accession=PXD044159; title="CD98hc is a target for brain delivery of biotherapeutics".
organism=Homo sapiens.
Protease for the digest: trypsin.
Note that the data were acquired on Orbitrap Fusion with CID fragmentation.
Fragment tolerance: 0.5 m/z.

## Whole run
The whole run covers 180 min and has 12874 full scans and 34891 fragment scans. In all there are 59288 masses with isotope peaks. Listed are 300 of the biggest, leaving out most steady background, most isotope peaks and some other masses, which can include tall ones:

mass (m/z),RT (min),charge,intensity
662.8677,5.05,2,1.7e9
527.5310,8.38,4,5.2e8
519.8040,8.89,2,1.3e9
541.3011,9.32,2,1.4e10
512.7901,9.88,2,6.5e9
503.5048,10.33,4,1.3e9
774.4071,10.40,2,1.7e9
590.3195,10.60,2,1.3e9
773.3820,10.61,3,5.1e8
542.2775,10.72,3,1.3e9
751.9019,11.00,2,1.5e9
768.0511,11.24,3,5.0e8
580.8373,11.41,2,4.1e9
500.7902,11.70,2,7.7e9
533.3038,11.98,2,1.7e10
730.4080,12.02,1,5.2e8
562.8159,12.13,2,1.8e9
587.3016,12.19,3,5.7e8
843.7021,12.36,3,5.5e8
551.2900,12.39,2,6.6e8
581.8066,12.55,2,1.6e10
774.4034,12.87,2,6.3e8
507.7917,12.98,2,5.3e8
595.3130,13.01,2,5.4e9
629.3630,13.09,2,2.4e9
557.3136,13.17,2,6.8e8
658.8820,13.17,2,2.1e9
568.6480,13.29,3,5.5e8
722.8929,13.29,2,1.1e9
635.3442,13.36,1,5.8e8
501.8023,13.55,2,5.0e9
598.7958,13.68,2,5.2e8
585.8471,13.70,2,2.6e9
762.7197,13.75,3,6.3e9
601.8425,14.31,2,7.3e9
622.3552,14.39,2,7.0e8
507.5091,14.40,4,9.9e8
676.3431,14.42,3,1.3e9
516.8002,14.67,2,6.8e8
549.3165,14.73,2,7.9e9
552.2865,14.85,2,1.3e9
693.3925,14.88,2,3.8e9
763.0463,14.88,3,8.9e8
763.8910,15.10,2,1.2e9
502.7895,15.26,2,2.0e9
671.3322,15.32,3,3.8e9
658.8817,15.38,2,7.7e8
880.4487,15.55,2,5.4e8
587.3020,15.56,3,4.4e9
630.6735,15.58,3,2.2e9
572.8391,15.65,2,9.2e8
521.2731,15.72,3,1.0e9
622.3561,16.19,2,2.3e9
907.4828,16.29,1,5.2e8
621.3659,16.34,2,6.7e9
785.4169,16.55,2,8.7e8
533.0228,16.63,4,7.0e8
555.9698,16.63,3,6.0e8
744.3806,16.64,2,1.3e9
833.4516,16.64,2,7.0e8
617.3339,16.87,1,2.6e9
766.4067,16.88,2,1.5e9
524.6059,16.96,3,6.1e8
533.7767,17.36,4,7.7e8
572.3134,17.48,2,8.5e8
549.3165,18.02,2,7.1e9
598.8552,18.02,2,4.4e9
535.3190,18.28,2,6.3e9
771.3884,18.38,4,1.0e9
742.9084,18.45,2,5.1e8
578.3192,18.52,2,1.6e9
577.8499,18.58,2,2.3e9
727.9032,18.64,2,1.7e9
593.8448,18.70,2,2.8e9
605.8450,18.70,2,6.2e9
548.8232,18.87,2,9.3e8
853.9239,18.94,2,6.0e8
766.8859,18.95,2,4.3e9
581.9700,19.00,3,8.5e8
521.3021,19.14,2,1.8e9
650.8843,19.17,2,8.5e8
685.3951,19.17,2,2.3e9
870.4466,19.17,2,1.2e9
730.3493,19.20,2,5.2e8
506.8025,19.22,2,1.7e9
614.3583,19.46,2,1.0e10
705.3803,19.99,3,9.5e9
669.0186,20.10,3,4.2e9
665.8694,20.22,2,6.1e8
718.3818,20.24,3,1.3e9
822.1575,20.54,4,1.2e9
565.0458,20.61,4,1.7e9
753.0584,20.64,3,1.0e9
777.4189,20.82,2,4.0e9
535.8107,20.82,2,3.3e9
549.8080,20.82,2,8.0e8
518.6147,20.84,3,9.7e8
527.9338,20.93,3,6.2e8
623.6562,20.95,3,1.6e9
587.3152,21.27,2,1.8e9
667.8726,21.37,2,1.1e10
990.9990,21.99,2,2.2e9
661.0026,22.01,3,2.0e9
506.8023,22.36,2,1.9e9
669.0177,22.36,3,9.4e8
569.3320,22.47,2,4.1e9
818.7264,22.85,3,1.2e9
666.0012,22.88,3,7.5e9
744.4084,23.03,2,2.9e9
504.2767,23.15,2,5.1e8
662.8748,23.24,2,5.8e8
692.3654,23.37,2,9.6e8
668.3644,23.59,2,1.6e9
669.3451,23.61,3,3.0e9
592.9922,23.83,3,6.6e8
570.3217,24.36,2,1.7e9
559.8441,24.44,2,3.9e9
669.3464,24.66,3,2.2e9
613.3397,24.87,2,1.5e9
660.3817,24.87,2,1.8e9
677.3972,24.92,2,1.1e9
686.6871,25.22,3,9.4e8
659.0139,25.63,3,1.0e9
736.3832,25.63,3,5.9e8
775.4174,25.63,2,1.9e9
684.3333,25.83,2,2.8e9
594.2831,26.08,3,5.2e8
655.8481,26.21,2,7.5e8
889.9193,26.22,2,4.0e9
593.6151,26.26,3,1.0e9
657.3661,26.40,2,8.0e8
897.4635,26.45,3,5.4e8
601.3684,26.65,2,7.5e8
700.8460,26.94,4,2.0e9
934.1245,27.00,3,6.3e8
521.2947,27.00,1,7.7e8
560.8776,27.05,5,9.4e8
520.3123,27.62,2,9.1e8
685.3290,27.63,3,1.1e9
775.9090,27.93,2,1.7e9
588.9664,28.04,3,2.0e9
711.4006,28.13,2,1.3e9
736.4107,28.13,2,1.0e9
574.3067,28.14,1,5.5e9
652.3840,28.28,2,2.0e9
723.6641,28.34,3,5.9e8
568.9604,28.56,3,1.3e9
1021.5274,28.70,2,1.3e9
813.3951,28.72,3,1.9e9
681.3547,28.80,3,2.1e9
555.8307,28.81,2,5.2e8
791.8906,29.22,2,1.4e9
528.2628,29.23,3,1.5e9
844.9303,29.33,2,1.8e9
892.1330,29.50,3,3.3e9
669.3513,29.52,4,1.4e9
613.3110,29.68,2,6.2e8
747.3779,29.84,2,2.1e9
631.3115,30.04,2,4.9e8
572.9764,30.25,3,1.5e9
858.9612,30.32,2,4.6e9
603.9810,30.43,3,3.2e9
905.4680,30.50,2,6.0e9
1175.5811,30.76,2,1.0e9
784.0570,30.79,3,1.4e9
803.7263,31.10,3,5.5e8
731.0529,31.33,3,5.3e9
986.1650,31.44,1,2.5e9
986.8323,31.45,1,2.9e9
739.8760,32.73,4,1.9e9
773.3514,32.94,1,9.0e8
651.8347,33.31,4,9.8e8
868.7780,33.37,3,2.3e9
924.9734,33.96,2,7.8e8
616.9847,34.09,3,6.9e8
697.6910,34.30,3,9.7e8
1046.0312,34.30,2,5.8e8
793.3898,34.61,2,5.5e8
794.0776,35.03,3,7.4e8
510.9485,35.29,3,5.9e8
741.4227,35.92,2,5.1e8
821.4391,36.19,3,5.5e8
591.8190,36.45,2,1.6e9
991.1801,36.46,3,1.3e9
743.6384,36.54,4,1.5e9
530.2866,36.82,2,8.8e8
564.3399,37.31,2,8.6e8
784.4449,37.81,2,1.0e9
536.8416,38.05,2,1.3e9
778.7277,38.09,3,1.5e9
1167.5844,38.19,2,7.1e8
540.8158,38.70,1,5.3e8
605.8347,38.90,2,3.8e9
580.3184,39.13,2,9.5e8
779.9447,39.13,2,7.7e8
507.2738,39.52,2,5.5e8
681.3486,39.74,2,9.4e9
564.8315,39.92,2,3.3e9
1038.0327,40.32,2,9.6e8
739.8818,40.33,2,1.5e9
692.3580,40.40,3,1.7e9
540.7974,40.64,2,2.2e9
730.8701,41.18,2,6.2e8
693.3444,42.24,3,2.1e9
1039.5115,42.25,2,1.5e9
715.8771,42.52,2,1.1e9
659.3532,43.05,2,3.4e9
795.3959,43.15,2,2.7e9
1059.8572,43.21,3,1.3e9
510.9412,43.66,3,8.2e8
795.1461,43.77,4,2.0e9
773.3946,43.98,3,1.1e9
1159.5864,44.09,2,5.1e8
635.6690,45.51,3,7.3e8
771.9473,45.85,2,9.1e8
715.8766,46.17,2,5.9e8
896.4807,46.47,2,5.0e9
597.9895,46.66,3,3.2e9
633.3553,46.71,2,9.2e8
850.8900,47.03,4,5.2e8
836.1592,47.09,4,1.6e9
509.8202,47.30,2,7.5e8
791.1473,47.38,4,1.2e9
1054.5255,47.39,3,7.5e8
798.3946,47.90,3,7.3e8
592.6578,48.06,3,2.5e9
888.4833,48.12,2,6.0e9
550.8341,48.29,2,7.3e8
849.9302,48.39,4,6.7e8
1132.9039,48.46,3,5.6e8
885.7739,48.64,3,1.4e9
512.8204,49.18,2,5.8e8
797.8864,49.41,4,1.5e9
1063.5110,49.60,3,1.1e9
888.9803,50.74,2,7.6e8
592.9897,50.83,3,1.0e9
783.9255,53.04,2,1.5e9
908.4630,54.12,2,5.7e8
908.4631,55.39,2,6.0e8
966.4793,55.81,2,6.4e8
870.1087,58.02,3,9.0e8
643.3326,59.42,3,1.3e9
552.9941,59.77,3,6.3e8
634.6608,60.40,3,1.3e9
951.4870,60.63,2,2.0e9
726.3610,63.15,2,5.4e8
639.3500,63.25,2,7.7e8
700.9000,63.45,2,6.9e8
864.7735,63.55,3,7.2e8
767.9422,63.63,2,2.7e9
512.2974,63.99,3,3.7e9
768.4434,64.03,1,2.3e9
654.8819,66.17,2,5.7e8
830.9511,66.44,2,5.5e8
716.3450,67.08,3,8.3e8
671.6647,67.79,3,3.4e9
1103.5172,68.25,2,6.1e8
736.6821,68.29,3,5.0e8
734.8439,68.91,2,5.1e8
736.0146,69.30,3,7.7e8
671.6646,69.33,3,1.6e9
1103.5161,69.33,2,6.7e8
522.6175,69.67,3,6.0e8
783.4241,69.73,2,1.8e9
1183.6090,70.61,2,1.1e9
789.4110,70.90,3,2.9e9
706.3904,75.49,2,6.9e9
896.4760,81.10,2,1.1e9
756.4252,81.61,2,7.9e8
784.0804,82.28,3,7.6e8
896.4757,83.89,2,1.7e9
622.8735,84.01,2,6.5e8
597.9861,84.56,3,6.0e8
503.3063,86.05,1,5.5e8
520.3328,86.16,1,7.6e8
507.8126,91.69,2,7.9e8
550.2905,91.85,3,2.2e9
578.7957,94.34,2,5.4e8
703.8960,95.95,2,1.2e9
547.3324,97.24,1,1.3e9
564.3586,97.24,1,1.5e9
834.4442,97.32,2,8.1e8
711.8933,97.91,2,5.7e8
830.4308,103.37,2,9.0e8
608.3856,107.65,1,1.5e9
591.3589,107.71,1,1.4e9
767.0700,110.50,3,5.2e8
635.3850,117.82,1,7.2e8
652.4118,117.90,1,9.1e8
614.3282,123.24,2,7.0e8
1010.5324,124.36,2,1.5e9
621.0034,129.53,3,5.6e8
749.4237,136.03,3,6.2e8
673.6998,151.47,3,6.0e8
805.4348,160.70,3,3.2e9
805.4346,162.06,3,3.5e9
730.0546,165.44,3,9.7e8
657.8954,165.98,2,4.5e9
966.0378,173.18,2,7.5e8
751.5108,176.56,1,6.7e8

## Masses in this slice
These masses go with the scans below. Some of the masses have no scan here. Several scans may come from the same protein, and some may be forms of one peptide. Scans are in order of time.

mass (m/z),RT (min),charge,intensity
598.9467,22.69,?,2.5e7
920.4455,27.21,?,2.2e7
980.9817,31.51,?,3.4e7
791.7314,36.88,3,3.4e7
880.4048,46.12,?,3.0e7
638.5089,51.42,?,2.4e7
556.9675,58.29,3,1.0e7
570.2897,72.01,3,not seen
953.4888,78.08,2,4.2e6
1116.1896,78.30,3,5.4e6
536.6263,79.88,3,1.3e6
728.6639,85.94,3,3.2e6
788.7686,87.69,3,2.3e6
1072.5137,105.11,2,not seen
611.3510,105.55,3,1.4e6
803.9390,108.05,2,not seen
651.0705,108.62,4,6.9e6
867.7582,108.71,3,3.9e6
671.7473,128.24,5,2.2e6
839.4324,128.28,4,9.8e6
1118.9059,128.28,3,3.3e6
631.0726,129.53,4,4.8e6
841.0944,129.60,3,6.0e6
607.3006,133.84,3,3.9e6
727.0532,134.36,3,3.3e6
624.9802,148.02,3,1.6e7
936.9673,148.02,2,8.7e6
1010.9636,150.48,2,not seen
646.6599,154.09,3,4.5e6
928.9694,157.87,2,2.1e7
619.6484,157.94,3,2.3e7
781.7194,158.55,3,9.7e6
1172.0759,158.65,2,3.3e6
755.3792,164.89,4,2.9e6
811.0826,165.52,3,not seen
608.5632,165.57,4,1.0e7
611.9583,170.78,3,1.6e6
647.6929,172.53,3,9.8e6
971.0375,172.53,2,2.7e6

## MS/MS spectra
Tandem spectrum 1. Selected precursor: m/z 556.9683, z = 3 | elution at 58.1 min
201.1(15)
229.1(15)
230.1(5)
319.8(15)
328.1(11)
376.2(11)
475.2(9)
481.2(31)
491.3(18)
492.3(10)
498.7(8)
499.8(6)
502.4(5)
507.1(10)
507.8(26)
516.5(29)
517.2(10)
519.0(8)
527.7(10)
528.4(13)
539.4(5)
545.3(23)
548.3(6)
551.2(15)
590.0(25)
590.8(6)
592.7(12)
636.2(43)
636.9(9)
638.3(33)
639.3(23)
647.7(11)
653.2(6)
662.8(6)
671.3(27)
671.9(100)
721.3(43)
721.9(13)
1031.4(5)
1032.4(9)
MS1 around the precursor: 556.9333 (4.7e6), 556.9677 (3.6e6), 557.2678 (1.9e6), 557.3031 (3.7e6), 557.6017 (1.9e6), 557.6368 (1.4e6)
Assignment: DLVASEGLFHSHK(+229.16)
Estimated confidence: very high
From: Spectrin alpha chain, erythrocytic 1 (SPTA1, P02549)
Peak labels: 201.1 [a2], 229.1 [b2], 328.1 [b3], 376.2 [y1], 481.2 [y11+++], 519.0 [y7-H2O++ or y12+++], 527.7 [y7++], 551.2 [precursor-H2O+++], 592.7 [y8++], 636.2 [y9++], 638.3 [b12-H2O++], 647.7 [b12++], 671.3 [y10++], 721.3 [y11++]

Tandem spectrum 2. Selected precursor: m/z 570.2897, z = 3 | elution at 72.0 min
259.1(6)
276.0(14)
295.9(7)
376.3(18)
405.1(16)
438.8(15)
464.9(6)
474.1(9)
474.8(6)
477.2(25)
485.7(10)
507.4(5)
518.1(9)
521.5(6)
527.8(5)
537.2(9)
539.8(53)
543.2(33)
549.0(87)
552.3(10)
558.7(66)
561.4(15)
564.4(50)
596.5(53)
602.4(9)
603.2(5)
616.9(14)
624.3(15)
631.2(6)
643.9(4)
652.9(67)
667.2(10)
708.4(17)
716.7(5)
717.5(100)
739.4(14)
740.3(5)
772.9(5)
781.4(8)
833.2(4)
Assignment: M(+15.99)QELLMAHDFTK(+229.16)
Estimated confidence: very high
From: EH domain-containing protein 2 (EHD2, Q9NZN4)
Peak labels: 259.1 [b2-NH3], 276.0 [b2], 376.3 [y1], 405.1 [b3], 438.8 [y5++], 474.1 [y6++], 477.2 [y2], 485.7 [b8++], 518.1 [b4], 539.8 [y7++], 543.2 [b9++], 564.4 [precursor-H2O+++], 596.5 [y8++], 616.9 [b10++], 624.3 [y3], 631.2 [b5], 643.9 [y9-H2O++], 652.9 [y9++], 667.2 [b11++], 708.4 [y10-H2O++], 717.5 [y10++], 739.4 [y4], 740.3 [y4 isotope], 781.4 [y11++], 833.2 [b7]

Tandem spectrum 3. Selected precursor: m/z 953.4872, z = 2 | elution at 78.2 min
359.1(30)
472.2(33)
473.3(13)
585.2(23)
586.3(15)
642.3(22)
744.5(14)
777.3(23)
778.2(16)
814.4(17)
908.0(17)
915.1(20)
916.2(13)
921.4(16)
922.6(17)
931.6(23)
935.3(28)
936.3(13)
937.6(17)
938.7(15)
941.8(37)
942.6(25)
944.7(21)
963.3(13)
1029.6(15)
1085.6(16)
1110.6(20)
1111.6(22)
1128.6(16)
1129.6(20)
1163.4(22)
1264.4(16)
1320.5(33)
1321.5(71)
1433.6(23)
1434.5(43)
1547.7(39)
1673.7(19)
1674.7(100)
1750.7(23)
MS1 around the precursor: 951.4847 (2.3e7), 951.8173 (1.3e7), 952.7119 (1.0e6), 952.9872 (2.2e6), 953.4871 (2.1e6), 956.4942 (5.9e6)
Assignment: (+229.16)-EILGTAQSVGC(+57.02)N(+0.98)VDGR
Estimated confidence: low
Other possibilities: (+229.16)-EILGTAQSVGC(+57.02)NVDGR picked at isotope +1, low
The 1 Da shift has two readings: isotope or deamidation.
From: Large ribosomal subunit protein uL11 (RPL12, P30050)
Peak labels for the leading candidate: 359.1 [b1], 472.2 [b2], 473.3 [b2 isotope], 585.2 [b3], 642.3 [b4], 778.2 [y7], 814.4 [b6], 944.7 [precursor-H2O++], 1029.6 [b8], 1110.6 [b9-H2O], 1128.6 [b9], 1163.4 [y11], 1264.4 [y12], 1321.5 [y13], 1434.5 [y14], 1547.7 [y15], 1674.7 [b14]

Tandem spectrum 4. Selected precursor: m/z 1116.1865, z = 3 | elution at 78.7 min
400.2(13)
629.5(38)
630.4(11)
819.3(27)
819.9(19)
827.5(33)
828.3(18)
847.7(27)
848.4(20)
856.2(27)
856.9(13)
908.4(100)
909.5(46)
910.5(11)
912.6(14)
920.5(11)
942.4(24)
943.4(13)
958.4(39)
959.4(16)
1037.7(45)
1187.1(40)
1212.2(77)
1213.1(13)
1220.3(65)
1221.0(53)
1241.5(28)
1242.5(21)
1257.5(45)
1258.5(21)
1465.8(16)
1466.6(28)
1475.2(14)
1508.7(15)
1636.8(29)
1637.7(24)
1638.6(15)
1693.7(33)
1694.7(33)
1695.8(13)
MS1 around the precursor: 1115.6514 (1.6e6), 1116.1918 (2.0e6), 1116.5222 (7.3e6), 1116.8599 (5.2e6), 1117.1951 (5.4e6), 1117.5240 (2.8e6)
Assignment: unidentified

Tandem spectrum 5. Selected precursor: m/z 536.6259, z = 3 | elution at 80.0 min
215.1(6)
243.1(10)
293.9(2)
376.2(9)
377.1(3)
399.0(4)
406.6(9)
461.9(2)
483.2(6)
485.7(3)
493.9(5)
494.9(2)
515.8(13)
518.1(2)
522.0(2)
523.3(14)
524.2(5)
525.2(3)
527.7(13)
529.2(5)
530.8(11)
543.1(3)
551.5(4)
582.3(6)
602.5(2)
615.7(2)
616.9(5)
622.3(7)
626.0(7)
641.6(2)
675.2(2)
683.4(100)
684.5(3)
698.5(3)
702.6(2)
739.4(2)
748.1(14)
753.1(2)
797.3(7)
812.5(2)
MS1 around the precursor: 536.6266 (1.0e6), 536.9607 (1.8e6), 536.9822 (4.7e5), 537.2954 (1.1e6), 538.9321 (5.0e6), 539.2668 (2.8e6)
Assignment: LEDSYHLQVFK(+229.16)
Estimated confidence: very high
From: Spectrin alpha chain, erythrocytic 1 (SPTA1, P02549)
Peak labels: 215.1 [a2], 243.1 [b2], 376.2 [y1], 377.1 [y1 isotope], 493.9 [b8++], 523.3 [y2], 524.2 [y2 isotope], 530.8 [precursor-H2O+++], 582.3 [y7++], 622.3 [y3], 626.0 [y8++], 683.4 [y9++], 748.1 [y10++]

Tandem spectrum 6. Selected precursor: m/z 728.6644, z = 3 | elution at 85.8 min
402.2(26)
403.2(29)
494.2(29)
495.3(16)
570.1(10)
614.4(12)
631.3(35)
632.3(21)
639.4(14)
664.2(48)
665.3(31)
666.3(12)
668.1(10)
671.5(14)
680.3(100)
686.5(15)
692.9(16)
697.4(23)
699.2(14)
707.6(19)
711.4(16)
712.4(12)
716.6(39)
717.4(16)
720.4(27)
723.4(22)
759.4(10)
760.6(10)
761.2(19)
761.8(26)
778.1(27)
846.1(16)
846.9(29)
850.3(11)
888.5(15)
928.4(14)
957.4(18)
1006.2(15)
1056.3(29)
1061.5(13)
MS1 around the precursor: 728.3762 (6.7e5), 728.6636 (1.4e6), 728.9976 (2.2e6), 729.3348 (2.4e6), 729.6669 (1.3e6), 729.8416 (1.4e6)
Assignment: (+229.16)-GDFDWGGC(+57.02)SDNIHYGVR
Estimated confidence: high
From: Protein Wnt-2b (WNT2B, Q93097)
Peak labels: 402.2 [b2], 494.2 [y4], 631.3 [y5], 639.4 [y11++], 664.2 [b4], 668.1 [y12++], 761.2 [y13++], 846.1 [b13++], 850.3 [b5]

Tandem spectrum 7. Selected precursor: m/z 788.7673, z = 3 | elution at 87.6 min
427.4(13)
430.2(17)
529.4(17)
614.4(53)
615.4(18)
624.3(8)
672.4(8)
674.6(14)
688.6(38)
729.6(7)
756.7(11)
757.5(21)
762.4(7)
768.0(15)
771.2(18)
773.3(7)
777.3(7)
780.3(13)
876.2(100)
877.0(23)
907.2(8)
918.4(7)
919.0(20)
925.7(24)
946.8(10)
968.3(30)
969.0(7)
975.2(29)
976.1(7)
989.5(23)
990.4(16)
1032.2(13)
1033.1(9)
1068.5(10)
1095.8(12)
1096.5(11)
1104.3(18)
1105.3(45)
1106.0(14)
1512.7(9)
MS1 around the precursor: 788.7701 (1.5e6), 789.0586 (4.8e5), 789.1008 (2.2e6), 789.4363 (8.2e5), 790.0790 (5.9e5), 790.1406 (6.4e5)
Assignment: (+229.16)-AEVPARPAPQEPYDVVLQR
Estimated confidence: very high
From: Membrane-associated guanylate kinase, WW and PDZ domain-containing protein 3 (MAGI3, Q5TCQ9)
Peak labels: 427.4 [b6++], 430.2 [b2], 529.4 [b3], 614.4 [y5], 615.4 [y5 isotope], 672.4 [y11++], 688.6 [b11++], 729.6 [y6], 756.7 [y13++], 876.2 [b14++], 918.4 [y16++], 925.7 [b15++], 968.3 [y17++], 975.2 [b16++], 989.5 [y8], 990.4 [y8 isotope], 1095.8 [b18++]

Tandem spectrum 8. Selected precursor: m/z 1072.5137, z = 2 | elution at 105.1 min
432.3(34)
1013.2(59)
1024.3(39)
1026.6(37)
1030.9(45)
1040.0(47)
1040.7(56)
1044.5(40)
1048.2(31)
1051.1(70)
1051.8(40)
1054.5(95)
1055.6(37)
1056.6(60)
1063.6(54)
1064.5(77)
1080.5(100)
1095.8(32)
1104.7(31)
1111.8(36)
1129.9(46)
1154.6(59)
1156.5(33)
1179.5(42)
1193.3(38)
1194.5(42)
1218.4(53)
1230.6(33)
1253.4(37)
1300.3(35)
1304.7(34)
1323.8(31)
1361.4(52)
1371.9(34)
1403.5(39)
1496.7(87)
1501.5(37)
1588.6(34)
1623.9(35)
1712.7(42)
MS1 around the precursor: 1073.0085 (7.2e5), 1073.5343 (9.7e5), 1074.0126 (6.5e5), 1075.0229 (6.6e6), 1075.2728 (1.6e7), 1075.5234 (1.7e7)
Assignment: (+229.16)-SDSEGPYDFGGVLTNSNR
Estimated confidence: low
From: Protein SCAI (SCAI, Q8N9R8), if the peptide is right
Peak labels: 432.3 [b2], 1063.6 [precursor-H2O++], 1064.5 [y10], 1080.5 [b8], 1179.5 [y11], 1496.7 [y14], 1712.7 [y16]

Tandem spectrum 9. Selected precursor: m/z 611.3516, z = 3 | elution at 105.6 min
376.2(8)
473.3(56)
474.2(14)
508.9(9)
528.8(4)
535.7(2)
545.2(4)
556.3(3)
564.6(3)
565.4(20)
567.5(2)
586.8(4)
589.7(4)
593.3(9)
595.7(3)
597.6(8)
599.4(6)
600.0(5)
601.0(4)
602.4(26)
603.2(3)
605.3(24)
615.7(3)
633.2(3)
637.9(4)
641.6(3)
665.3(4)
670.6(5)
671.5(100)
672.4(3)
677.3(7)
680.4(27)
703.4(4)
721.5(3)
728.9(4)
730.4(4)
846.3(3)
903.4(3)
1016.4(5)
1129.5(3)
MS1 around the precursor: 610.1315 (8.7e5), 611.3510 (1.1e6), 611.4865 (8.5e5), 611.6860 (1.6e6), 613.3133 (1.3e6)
Assignment: (+229.16)-LQTSDELLTEPK(+229.16)
Estimated confidence: high
From: RAD50-interacting protein 1 (RINT1, Q6NUQ1)
Peak labels: 376.2 [y1], 473.3 [y2], 474.2 [y2 isotope], 508.9 [b7++], 565.4 [b8++], 602.4 [y3], 603.2 [y3 isotope], 605.3 [precursor-H2O+++], 671.5 [b10-H2O++], 680.4 [b10++], 703.4 [y4], 728.9 [b11++], 903.4 [b6], 1016.4 [b7], 1129.5 [b8]

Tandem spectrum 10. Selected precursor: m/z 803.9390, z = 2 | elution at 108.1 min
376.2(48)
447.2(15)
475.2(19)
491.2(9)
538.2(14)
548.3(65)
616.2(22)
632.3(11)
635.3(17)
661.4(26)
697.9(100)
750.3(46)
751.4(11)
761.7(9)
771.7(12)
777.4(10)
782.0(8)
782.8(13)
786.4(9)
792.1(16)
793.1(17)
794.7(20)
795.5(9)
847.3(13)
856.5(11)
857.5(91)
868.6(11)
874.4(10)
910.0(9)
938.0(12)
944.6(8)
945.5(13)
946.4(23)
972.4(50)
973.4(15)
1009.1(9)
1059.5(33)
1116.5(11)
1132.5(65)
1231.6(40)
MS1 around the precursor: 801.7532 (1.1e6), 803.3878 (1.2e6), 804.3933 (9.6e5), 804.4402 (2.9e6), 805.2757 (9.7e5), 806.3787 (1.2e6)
Assignment: LVYVC(+57.02)DPVLGDK(+229.16)
Estimated confidence: very high
From: Pyridoxal kinase (PDXK, O00764)
Peak labels: 376.2 [y1 or b3], 447.2 [a4], 475.2 [b4], 491.2 [y2], 548.3 [y3], 635.3 [b5], 661.4 [y4], 697.9 [y10++], 750.3 [b6], 751.4 [b6 isotope], 847.3 [b7], 857.5 [y6], 946.4 [b8], 972.4 [y7], 973.4 [y7 isotope], 1059.5 [b9], 1116.5 [b10], 1132.5 [y8], 1231.6 [y9]

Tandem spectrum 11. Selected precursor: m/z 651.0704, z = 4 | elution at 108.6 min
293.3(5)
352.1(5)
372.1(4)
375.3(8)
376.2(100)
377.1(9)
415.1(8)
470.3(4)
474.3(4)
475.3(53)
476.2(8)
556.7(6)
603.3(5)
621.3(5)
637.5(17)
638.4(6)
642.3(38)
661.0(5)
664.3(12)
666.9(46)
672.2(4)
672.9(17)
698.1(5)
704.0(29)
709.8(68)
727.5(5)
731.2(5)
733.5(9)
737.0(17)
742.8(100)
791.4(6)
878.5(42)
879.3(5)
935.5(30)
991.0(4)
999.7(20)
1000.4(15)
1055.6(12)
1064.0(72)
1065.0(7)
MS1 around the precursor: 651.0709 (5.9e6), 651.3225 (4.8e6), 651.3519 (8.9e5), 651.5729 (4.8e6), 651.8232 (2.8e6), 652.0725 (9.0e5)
Assignment: NDPHLC(+57.02)DFIETHYLNEQVK(+229.16)
Estimated confidence: very high
From: Ferritin heavy chain (FTH1, P02794)
Peak labels: 376.2 [y1], 377.1 [y1 isotope], 475.3 [y2], 476.2 [y2 isotope], 556.7 [b9++], 603.3 [y3], 621.3 [b10++], 666.9 [b16+++], 709.8 [b17+++], 742.8 [b18+++], 878.5 [b14++], 935.5 [b15++], 991.0 [b16-H2O++], 999.7 [b16++], 1064.0 [b17++]

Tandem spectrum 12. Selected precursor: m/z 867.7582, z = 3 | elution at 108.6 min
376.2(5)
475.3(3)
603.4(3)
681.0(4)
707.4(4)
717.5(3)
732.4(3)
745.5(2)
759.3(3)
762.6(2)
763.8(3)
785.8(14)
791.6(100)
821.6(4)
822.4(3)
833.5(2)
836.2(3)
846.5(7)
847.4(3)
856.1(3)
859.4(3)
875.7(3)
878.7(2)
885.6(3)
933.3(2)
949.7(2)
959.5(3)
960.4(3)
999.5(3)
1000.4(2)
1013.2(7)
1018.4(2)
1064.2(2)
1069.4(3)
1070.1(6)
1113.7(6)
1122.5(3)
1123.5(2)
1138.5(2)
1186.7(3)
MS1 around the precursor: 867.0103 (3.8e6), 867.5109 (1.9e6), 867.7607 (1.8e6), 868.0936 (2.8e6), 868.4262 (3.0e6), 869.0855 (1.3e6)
Same neutral mass as scan 11, at another charge and at about the same time. Recurring here: scan 11's y1, y2 and y3.
Assignment: NDPHLC(+57.02)DFIETHYLNEQVK(+229.16)
Estimated confidence: very high
From: Ferritin heavy chain (FTH1, P02794)
Peak labels: 376.2 [y1], 475.3 [y2], 603.4 [y3], 681.0 [y9++], 732.4 [y4], 745.5 [y10++], 785.8 [y17-NH3+++ or y17-H2O+++], 791.6 [y17+++], 846.5 [y5], 847.4 [y5 isotope], 875.7 [y12++], 959.5 [y6], 999.5 [b8], 1000.4 [b8 isotope], 1069.4 [y15++], 1113.7 [b18++], 1186.7 [y17++]

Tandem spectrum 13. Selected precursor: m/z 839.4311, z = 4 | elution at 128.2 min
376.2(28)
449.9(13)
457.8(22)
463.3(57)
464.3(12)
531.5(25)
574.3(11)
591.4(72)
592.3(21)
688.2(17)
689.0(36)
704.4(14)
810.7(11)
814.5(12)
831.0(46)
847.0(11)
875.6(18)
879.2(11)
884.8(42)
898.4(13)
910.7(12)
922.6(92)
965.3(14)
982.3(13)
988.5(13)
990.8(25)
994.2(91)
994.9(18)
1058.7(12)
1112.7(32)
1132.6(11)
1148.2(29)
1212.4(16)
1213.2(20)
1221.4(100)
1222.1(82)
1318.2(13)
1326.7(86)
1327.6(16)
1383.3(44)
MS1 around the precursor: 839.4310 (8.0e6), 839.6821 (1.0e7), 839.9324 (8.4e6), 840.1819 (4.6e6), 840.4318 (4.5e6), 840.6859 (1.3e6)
Assignment: (+229.16)-VVEVNQYANEC(+57.02)AEENHPDLPLIQSK(+229.16)
Estimated confidence: very high
From: Spectrin alpha chain, erythrocytic 1 (SPTA1, P02549)
Peak labels: 376.2 [y1], 449.9 [b6++], 457.8 [y6++], 463.3 [y2], 464.3 [y2 isotope], 531.5 [b7++], 574.3 [y3-NH3], 591.4 [y3], 592.3 [y3 isotope], 689.0 [y10++], 704.4 [y4], 810.7 [y12++], 898.4 [b6], 910.7 [y14++], 990.8 [y15++], 1058.7 [b16++], 1132.6 [b8], 1221.4 [b19++]

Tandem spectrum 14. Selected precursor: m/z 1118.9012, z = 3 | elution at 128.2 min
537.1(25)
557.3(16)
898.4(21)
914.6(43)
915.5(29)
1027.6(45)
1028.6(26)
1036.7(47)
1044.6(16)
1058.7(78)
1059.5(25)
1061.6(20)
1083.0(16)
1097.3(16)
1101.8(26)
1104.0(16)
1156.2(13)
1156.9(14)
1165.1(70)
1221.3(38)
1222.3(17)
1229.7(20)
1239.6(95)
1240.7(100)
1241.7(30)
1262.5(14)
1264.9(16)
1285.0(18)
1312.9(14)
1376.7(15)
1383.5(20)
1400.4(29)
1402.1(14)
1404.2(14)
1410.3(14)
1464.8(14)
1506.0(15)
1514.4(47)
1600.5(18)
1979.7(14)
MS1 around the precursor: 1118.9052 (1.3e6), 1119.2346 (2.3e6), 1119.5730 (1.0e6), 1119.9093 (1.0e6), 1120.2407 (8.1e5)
The same neutral mass as scan 13, in a different charge state and at about the same time. The peaks in common include scan 13's b6, b16++ and b19++.
Assignment: (+229.16)-VVEVNQYANEC(+57.02)AEENHPDLPLIQSK(+229.16)
Estimated confidence: high
From: Spectrin alpha chain, erythrocytic 1 (SPTA1, P02549)
Peak labels: 557.3 [b3], 898.4 [b6], 914.6 [y6], 915.5 [y6 isotope], 1027.6 [y7], 1028.6 [y7 isotope], 1058.7 [b16++], 1061.6 [b7], 1221.3 [b19++], 1239.6 [y9], 1376.7 [y10]

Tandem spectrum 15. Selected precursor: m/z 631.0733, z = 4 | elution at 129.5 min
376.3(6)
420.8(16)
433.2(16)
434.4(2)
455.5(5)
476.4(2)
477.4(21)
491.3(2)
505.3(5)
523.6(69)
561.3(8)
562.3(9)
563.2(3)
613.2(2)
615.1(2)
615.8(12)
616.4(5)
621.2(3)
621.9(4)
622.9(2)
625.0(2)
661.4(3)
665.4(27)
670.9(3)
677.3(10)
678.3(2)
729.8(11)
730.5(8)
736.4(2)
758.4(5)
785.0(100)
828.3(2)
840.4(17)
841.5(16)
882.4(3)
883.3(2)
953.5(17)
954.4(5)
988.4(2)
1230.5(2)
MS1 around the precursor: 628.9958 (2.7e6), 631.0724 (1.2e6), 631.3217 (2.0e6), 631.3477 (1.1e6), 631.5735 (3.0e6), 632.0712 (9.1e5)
Assignment: (+229.16)-GLNYYLPMVEEDEHEPK(+229.16)
Estimated confidence: very high
From: Spectrin alpha chain, erythrocytic 1 (SPTA1, P02549)
Peak labels: 376.3 [y1], 420.8 [b5++], 477.4 [b6++], 491.3 [y10+++], 523.6 [y11+++], 561.3 [y12+++], 615.8 [y13+++], 621.2 [y8++], 670.9 [y9++], 677.3 [b4], 678.3 [b4 isotope], 736.4 [y10++], 785.0 [y11++], 840.4 [b5], 953.5 [b6], 954.4 [b6 isotope]

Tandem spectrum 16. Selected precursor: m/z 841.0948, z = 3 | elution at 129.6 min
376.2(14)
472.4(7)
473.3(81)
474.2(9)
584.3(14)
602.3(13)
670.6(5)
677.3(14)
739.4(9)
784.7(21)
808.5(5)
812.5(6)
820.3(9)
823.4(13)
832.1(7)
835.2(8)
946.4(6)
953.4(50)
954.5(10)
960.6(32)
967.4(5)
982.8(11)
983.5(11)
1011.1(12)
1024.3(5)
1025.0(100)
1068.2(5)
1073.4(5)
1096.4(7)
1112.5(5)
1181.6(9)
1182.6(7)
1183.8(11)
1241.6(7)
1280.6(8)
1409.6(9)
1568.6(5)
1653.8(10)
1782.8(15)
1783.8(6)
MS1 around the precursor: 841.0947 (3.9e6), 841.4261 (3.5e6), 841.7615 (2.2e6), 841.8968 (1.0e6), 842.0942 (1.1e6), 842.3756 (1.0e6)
The same neutral mass as scan 15, at another charge and at about the same time. The peaks in common include that scan's b4, b6, y1 and y11++.
Assignment: (+229.16)-GLNYYLPMVEEDEHEPK(+229.16)
Estimated confidence: very high
From: Spectrin alpha chain, erythrocytic 1 (SPTA1, P02549)
Peak labels: 376.2 [y1], 473.3 [y2], 474.2 [y2 isotope], 584.3 [y3-H2O], 602.3 [y3], 677.3 [b4], 739.4 [y4], 784.7 [y11++], 812.5 [a5], 823.4 [b5-NH3], 835.2 [precursor-H2O+++], 953.4 [b6], 954.5 [b6 isotope], 960.6 [b14++], 1025.0 [b15++], 1073.4 [b16++], 1112.5 [y7], 1181.6 [b8], 1182.6 [b8 isotope], 1241.6 [y8], 1280.6 [b9], 1409.6 [b10], 1568.6 [y11], 1653.8 [b12], 1782.8 [b13], 1783.8 [b13 isotope]

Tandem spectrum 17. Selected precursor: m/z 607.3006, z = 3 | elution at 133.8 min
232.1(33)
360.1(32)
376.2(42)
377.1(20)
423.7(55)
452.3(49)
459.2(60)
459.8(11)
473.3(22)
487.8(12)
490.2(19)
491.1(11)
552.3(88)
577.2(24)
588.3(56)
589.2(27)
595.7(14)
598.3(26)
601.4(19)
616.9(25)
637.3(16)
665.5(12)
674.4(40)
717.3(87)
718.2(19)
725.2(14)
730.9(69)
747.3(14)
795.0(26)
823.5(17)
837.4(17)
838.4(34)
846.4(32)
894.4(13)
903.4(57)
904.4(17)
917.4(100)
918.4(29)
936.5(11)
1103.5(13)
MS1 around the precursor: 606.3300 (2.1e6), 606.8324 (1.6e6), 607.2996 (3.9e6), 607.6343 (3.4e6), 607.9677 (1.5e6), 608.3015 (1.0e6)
Assignment: (+229.16)-MELNEAWEDLQGR
Estimated confidence: very high
From: Spectrin alpha chain, erythrocytic 1 (SPTA1, P02549)
Peak labels: 232.1 [y2], 360.1 [y3], 452.3 [y7++], 459.2 [b6++], 473.3 [y4], 487.8 [y8++], 490.2 [b2], 552.3 [y9++ or b7++], 588.3 [y5], 589.2 [y5 isotope], 601.4 [precursor-H2O+++], 616.9 [b8++], 665.5 [b9-H2O++ or y11++], 674.4 [b9++], 717.3 [y6 or b4], 730.9 [b10++], 795.0 [b11++], 823.5 [b12++], 846.4 [b5], 903.4 [y7], 904.4 [y7 isotope], 917.4 [b6], 918.4 [b6 isotope], 1103.5 [y9 or b7]

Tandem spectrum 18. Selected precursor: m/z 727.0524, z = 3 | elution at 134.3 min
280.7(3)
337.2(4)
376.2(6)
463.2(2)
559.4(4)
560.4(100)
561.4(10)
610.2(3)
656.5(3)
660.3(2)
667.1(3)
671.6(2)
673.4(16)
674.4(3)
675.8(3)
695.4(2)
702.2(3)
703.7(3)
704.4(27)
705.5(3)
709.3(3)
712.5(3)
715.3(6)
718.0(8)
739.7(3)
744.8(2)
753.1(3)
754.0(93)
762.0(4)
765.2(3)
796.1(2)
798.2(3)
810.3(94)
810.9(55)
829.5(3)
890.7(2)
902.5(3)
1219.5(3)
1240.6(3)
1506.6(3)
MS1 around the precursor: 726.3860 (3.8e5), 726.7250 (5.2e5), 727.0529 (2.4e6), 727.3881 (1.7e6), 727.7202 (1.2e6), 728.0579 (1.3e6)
Assignment: (+229.16)-VMLEGDSEEMGVIPSK(+229.16)
Estimated confidence: very high
From: Disks large homolog 2 (DLG2, Q15700)
Peak labels: 280.7 [y3++], 337.2 [y4++], 376.2 [y1], 463.2 [y2], 560.4 [y3], 561.4 [y3 isotope], 656.5 [y4-NH3], 673.4 [y4], 675.8 [b10++], 695.4 [b11-H2O++], 704.4 [b11++], 739.7 [y12++], 754.0 [b12++], 810.3 [b13++], 829.5 [y6], 902.5 [b15++], 1219.5 [b9], 1506.6 [b12]

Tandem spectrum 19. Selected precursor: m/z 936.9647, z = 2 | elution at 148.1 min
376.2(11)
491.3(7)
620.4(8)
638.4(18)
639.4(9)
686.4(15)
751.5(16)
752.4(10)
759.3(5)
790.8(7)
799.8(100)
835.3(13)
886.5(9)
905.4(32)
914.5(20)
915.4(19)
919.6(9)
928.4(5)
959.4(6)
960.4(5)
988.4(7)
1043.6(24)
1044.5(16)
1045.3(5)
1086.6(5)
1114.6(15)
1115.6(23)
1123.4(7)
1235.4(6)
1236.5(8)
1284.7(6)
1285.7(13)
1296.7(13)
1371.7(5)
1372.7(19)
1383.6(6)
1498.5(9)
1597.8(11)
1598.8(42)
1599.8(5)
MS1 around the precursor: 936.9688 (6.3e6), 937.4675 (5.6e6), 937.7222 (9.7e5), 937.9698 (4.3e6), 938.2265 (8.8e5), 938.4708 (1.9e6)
Assignment: M(+15.99)GAPESGLAEYLFDK(+229.16)
Estimated confidence: very high
From: Ferritin heavy chain (FTH1, P02794)
Peak labels: 376.2 [y1], 491.3 [y2], 620.4 [y3-H2O], 638.4 [y3], 639.4 [y3 isotope], 686.4 [y10++], 751.5 [y4], 752.4 [y4 isotope], 759.3 [b8], 799.8 [y12++], 835.3 [y13++], 914.5 [y5], 959.4 [b10], 1043.6 [y6], 1044.5 [y6 isotope], 1114.6 [y7], 1284.7 [y9], 1371.7 [y10], 1597.8 [y12]

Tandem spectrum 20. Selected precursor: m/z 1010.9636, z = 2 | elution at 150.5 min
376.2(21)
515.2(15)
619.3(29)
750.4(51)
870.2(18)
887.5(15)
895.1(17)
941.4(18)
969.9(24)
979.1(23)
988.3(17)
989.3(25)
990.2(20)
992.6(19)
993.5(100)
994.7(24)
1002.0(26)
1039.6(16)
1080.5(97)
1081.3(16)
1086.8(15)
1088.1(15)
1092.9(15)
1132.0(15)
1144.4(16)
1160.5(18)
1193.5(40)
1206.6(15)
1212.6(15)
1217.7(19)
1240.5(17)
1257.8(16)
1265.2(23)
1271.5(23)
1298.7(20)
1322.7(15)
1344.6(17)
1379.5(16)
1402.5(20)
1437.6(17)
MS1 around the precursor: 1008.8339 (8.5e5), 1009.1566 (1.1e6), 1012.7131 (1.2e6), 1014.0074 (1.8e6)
Assignment: FSSDFDELSGWMNEK(+229.16)
Estimated confidence: very high
From: Spectrin alpha chain, erythrocytic 1 (SPTA1, P02549)
Peak labels: 376.2 [y1], 619.3 [y3], 750.4 [y4], 941.4 [b8], 993.5 [y6], 994.7 [y6 isotope], 1002.0 [precursor-H2O++], 1080.5 [y7], 1081.3 [y7 isotope], 1193.5 [y8], 1271.5 [b11], 1322.7 [y9], 1402.5 [b12], 1437.6 [y10]

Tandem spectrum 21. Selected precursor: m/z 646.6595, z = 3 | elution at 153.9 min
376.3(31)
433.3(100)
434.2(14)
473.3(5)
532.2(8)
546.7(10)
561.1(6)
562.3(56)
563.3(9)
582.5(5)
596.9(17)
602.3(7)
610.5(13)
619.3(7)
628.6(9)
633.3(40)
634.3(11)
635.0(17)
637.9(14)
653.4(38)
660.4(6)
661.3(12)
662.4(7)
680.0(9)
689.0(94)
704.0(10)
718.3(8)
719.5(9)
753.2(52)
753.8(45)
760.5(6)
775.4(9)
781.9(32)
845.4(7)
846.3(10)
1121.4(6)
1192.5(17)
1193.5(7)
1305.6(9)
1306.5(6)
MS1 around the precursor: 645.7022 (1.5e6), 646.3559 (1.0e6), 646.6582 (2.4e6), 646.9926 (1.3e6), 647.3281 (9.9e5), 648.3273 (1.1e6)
Assignment: SSDEIENAFQALAEGK(+229.16)
Estimated confidence: very high
From: Spectrin alpha chain, erythrocytic 1 (SPTA1, P02549)
Peak labels: 376.3 [y1], 433.3 [y2], 434.2 [y2 isotope], 473.3 [y7++], 532.2 [b5], 546.7 [y8++], 561.1 [b10++], 562.3 [y3], 563.3 [y3 isotope], 582.5 [y9++], 596.9 [b11++], 633.3 [y4], 634.3 [y4 isotope], 653.4 [b12++], 661.3 [b6], 680.0 [b13-H2O++], 689.0 [b13++], 704.0 [y11++], 753.2 [b14++], 760.5 [y12++], 775.4 [b7], 781.9 [b15++], 846.3 [b8], 1121.4 [b10], 1192.5 [b11], 1193.5 [b11 isotope], 1305.6 [b12], 1306.5 [b12 isotope]

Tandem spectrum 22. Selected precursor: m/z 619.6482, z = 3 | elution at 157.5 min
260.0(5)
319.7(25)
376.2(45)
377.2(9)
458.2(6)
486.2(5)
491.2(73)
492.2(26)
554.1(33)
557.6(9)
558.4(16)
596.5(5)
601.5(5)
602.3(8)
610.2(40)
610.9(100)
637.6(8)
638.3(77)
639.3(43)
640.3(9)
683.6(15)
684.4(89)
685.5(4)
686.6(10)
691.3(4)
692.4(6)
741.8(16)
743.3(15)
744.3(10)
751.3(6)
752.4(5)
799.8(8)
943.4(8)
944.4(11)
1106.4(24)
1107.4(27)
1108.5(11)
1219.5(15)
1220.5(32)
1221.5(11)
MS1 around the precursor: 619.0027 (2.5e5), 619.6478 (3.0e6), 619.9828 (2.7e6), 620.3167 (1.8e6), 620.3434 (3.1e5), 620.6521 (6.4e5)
Compared with scan 19, this peptide measures about 15.99 Da lighter. The peaks in common include scan 19's y1, y2, y3, y10++ and y12++. Moved by the same mass: that scan's b8 to 743.3, b10 to 943.4.
Assignment: MGAPESGLAEYLFDK(+229.16)
Estimated confidence: very high
From: Ferritin heavy chain (FTH1, P02794)
Peak labels: 260.0 [b3], 319.7 [y3++], 376.2 [y1], 377.2 [y1 isotope], 486.2 [b5], 491.2 [y2], 492.2 [y2 isotope], 554.1 [b11++], 557.6 [y7++], 610.2 [b12++], 638.3 [y3], 683.6 [b13++], 686.6 [y10++], 741.8 [b14++ or y11-H2O++], 743.3 [b8], 799.8 [y12++], 943.4 [b10], 1106.4 [b11], 1219.5 [b12]

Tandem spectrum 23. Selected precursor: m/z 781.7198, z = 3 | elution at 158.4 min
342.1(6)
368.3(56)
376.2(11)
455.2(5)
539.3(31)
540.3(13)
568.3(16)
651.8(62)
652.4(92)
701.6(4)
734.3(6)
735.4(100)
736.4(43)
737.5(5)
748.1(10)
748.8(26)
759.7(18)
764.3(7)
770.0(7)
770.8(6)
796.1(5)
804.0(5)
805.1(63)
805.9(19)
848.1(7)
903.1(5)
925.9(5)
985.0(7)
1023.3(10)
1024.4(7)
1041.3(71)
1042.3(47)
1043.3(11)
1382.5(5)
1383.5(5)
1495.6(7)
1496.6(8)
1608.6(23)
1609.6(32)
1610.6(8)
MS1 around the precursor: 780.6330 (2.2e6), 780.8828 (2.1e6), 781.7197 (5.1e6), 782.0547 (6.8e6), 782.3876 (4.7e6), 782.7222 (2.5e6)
Assignment: WDGEGSM(+15.99)YVPEDLLPVYK(+229.16)
Estimated confidence: high
From: Pyridoxal kinase (PDXK, O00764)
Peak labels: 368.3 [y4++], 376.2 [y1], 539.3 [y2], 540.3 [y2 isotope], 651.8 [y9++], 701.6 [y10++], 735.4 [y4], 736.4 [y4 isotope], 748.8 [b13++], 805.1 [b14++], 903.1 [b16++], 1023.3 [b9-H2O], 1024.4 [b9-H2O isotope], 1041.3 [b9], 1042.3 [b9 isotope], 1382.5 [b12], 1495.6 [b13], 1608.6 [b14]

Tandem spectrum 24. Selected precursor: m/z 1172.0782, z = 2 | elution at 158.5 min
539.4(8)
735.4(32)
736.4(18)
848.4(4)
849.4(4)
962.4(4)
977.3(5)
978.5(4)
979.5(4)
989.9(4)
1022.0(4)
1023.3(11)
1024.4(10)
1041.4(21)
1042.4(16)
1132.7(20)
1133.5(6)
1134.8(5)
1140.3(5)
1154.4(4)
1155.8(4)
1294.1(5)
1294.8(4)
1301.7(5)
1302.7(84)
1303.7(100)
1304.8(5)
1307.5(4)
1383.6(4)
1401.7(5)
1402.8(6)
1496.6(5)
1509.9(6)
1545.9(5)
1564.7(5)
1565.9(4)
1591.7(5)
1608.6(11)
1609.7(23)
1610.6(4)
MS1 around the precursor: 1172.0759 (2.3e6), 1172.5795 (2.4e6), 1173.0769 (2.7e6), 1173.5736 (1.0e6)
The same neutral mass as scan 23, at another charge and at about the same time. The peaks in common include scan 23's b9, b14, y2 and y4.
Assignment: WDGEGSM(+15.99)YVPEDLLPVYK(+229.16)
Estimated confidence: high
From: Pyridoxal kinase (PDXK, O00764)
Peak labels: 539.4 [y2], 735.4 [y4], 736.4 [y4 isotope], 848.4 [y5], 1023.3 [b9-H2O], 1041.4 [b9], 1042.4 [b9 isotope], 1302.7 [y9], 1401.7 [y10], 1564.7 [y11], 1565.9 [y11 isotope], 1608.6 [b14]

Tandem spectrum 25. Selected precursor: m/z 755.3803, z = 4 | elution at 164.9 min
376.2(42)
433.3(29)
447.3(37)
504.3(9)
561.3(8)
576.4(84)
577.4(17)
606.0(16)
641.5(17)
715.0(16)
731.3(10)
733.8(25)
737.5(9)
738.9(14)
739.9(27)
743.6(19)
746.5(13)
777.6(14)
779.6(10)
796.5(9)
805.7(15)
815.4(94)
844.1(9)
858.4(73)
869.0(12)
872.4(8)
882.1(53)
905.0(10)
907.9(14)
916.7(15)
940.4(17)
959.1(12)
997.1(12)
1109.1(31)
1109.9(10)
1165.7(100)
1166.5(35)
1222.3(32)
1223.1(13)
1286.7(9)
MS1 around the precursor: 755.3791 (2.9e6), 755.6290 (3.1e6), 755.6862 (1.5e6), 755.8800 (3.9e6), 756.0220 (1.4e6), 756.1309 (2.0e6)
Assignment: LSDVDRDGMLDDEEFALASHLIEAK(+229.16)
Estimated confidence: very high
From: EH domain-containing protein 2 (EHD2, Q9NZN4)
Peak labels: 376.2 [y1], 447.3 [y2], 576.4 [y3], 577.4 [y3 isotope], 606.0 [y9++], 641.5 [y10++], 715.0 [y11++], 731.3 [b13++], 739.9 [b20+++], 777.6 [b21+++], 779.6 [y12++], 815.4 [b22+++], 844.1 [y13++], 858.4 [b8], 869.0 [y21+++], 882.1 [b24+++], 905.0 [b16++], 940.4 [y23+++], 959.1 [y15++], 997.1 [b18++], 1109.1 [b20++], 1165.7 [b21++], 1222.3 [b22++], 1286.7 [b23++]

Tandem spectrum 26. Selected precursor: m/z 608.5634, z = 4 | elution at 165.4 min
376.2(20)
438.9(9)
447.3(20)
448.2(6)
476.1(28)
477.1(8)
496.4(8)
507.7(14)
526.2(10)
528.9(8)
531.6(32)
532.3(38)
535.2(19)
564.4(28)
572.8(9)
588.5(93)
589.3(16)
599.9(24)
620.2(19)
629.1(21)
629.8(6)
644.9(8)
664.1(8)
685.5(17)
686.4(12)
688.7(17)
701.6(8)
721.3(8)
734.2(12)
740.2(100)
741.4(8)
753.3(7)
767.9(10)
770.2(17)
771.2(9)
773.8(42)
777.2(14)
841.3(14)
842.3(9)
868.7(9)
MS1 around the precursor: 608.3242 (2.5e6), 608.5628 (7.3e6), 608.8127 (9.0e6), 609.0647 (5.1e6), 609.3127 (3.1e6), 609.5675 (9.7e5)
Assignment: ITDLEHFAESLIADEHYAK(+229.16)
Estimated confidence: very high
From: Spectrin alpha chain, erythrocytic 1 (SPTA1, P02549)
Peak labels: 376.2 [y1], 438.9 [y5++], 447.3 [y2], 448.2 [y2 isotope], 526.2 [y12+++], 528.9 [b9++], 531.6 [y7++], 588.5 [y8++], 629.1 [b11++], 644.9 [y9++], 685.5 [b12++], 688.7 [y10++], 701.6 [y16+++], 721.3 [b13++], 740.2 [y17+++], 753.3 [y11++], 773.8 [y18+++]

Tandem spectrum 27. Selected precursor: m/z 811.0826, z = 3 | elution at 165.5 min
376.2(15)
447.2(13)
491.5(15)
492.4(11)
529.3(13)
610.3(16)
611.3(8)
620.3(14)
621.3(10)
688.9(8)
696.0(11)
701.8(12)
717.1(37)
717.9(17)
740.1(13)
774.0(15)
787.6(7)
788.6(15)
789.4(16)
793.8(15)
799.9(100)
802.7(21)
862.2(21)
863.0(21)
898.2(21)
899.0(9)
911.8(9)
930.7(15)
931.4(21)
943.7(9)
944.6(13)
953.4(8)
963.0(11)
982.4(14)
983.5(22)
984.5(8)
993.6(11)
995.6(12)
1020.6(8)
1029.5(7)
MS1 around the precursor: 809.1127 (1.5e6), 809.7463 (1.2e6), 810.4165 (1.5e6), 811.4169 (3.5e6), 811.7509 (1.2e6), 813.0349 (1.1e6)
The same neutral mass as scan 26, at another charge and at about the same time. Shared peaks include scan 26's y1, y2 and y10++.
Assignment: ITDLEHFAESLIADEHYAK(+229.16)
Estimated confidence: moderate
From: Spectrin alpha chain, erythrocytic 1 (SPTA1, P02549), if the peptide is right
Peak labels: 376.2 [y1], 447.2 [y2], 610.3 [y3], 611.3 [y3 isotope], 688.9 [y10++], 788.6 [y12++], 862.2 [y13++], 911.8 [b16++], 930.7 [y14++]

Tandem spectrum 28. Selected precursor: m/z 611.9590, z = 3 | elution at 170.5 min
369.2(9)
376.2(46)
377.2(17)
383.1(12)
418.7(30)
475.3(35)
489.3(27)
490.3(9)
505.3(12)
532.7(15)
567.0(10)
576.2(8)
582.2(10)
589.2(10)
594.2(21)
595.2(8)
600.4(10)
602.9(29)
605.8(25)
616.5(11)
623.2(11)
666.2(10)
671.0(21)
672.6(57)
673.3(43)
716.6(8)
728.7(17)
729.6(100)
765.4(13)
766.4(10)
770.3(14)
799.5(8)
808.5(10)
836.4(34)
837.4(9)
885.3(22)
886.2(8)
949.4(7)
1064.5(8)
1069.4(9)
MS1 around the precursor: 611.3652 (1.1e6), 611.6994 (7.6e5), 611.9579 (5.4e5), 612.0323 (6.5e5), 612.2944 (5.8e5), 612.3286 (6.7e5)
Assignment: (+229.16)-LC(+57.02)YVALDFEQEM(+15.99)A
Estimated confidence: very high
From: Actin, cytoplasmic 2 (ACTG1, P63261) (or a close relative)
Peak labels: 475.3 [b6++ or a2], 532.7 [b7++], 623.2 [y5], 666.2 [b3], 671.0 [b9++], 765.4 [b4], 770.3 [y6], 799.5 [b11++], 808.5 [a5], 836.4 [b5], 837.4 [b5 isotope], 885.3 [y7], 886.2 [y7 isotope], 949.4 [b6], 1064.5 [b7], 1069.4 [y9]

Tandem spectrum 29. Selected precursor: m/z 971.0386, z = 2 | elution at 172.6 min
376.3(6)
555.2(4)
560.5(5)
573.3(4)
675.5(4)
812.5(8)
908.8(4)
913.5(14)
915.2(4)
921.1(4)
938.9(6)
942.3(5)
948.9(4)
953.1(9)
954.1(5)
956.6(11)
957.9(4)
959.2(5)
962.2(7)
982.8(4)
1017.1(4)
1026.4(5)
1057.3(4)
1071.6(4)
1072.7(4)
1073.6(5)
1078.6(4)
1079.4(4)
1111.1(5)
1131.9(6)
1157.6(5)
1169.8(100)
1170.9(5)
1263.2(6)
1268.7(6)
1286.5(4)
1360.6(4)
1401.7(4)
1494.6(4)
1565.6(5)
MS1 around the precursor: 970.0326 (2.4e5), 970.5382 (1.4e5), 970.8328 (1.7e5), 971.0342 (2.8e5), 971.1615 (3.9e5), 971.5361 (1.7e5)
Assignment: LLEALDEMLTHDIAK(+229.16)
Estimated confidence: high
From: EH domain-containing protein 2 (EHD2, Q9NZN4)
Peak labels: 376.3 [y1], 560.5 [y3], 675.5 [y4], 812.5 [y5], 913.5 [y6], 962.2 [precursor-H2O++], 1157.6 [y8], 1268.7 [y9-H2O], 1286.5 [y9], 1401.7 [y10], 1494.6 [b13], 1565.6 [b14]

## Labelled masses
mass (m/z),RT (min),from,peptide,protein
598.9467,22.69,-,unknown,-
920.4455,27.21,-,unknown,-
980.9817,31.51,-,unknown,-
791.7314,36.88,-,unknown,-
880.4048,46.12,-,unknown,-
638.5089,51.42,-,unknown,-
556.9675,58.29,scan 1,DLVASEGLFHSHK(+229.16),SPTA1
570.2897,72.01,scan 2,M(+15.99)QELLMAHDFTK(+229.16),EHD2
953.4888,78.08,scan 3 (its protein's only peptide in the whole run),(+229.16)-EILGTAQSVGC(+57.02)N(+0.98)VDGR (uncertain),RPL12 (rests on one peptide)
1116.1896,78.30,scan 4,unknown,-
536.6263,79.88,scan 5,LEDSYHLQVFK(+229.16),SPTA1
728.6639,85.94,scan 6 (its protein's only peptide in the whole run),(+229.16)-GDFDWGGC(+57.02)SDNIHYGVR,WNT2B (rests on one peptide)
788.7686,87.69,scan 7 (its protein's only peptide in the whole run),(+229.16)-AEVPARPAPQEPYDVVLQR,MAGI3 (rests on one peptide)
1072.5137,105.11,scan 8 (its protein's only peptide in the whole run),(+229.16)-SDSEGPYDFGGVLTNSNR (only a guess),"SCAI, if the peptide is right (rests on one peptide)"
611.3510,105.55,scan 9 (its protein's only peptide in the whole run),(+229.16)-LQTSDELLTEPK(+229.16),RINT1 (rests on one peptide)
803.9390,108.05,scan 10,LVYVC(+57.02)DPVLGDK(+229.16),PDXK
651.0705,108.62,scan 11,NDPHLC(+57.02)DFIETHYLNEQVK(+229.16),FTH1
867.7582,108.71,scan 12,NDPHLC(+57.02)DFIETHYLNEQVK(+229.16),FTH1
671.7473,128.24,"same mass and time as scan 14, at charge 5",(+229.16)-VVEVNQYANEC(+57.02)AEENHPDLPLIQSK(+229.16),SPTA1
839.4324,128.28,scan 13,(+229.16)-VVEVNQYANEC(+57.02)AEENHPDLPLIQSK(+229.16),SPTA1
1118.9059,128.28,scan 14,(+229.16)-VVEVNQYANEC(+57.02)AEENHPDLPLIQSK(+229.16),SPTA1
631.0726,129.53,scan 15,(+229.16)-GLNYYLPMVEEDEHEPK(+229.16),SPTA1
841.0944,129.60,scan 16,(+229.16)-GLNYYLPMVEEDEHEPK(+229.16),SPTA1
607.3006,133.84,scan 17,(+229.16)-MELNEAWEDLQGR,SPTA1
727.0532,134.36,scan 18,(+229.16)-VMLEGDSEEMGVIPSK(+229.16),DLG2
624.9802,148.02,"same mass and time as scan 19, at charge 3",M(+15.99)GAPESGLAEYLFDK(+229.16),FTH1
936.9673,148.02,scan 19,M(+15.99)GAPESGLAEYLFDK(+229.16),FTH1
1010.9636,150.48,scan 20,FSSDFDELSGWMNEK(+229.16),SPTA1
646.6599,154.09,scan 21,SSDEIENAFQALAEGK(+229.16),SPTA1
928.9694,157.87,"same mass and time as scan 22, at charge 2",MGAPESGLAEYLFDK(+229.16),FTH1
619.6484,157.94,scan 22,MGAPESGLAEYLFDK(+229.16),FTH1
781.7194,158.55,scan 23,WDGEGSM(+15.99)YVPEDLLPVYK(+229.16),PDXK
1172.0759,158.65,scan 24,WDGEGSM(+15.99)YVPEDLLPVYK(+229.16),PDXK
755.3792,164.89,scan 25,LSDVDRDGMLDDEEFALASHLIEAK(+229.16),EHD2
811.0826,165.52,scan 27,ITDLEHFAESLIADEHYAK(+229.16) (uncertain),"SPTA1, if the peptide is right"
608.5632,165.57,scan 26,ITDLEHFAESLIADEHYAK(+229.16),SPTA1
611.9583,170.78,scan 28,(+229.16)-LC(+57.02)YVALDFEQEM(+15.99)A,ACTG1 (or a close relative)
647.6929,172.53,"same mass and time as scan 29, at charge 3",LLEALDEMLTHDIAK(+229.16),EHD2
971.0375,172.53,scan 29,LLEALDEMLTHDIAK(+229.16),EHD2

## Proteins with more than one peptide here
- Scans 1, 5, 13, 14, 15, 16, 17, 20, 21 and 26: 8 peptides of Spectrin alpha chain, erythrocytic 1 (SPTA1, P02549). These scans cover residues 49-59, 214-238, 295-307, 375-389, 1265-1277, 1450-1468, 2302-2318 and 2353-2368 of its 2419 residues. Scan 27 may belong here too.
- Scans 2, 25 and 29: 3 peptides of EH domain-containing protein 2 (EHD2, Q9NZN4). These scans cover residues 359-370, 378-392 and 492-516 of its 543 residues.
- Scans 10, 23 and 24: 2 peptides of Pyridoxal kinase (PDXK, O00764). These scans cover residues 108-137 of its 312 residues.
- Scans 11, 12, 19 and 22: 2 peptides of Ferritin heavy chain (FTH1, P02794). These scans cover residues 126-144 and 159-173 of its 183 residues.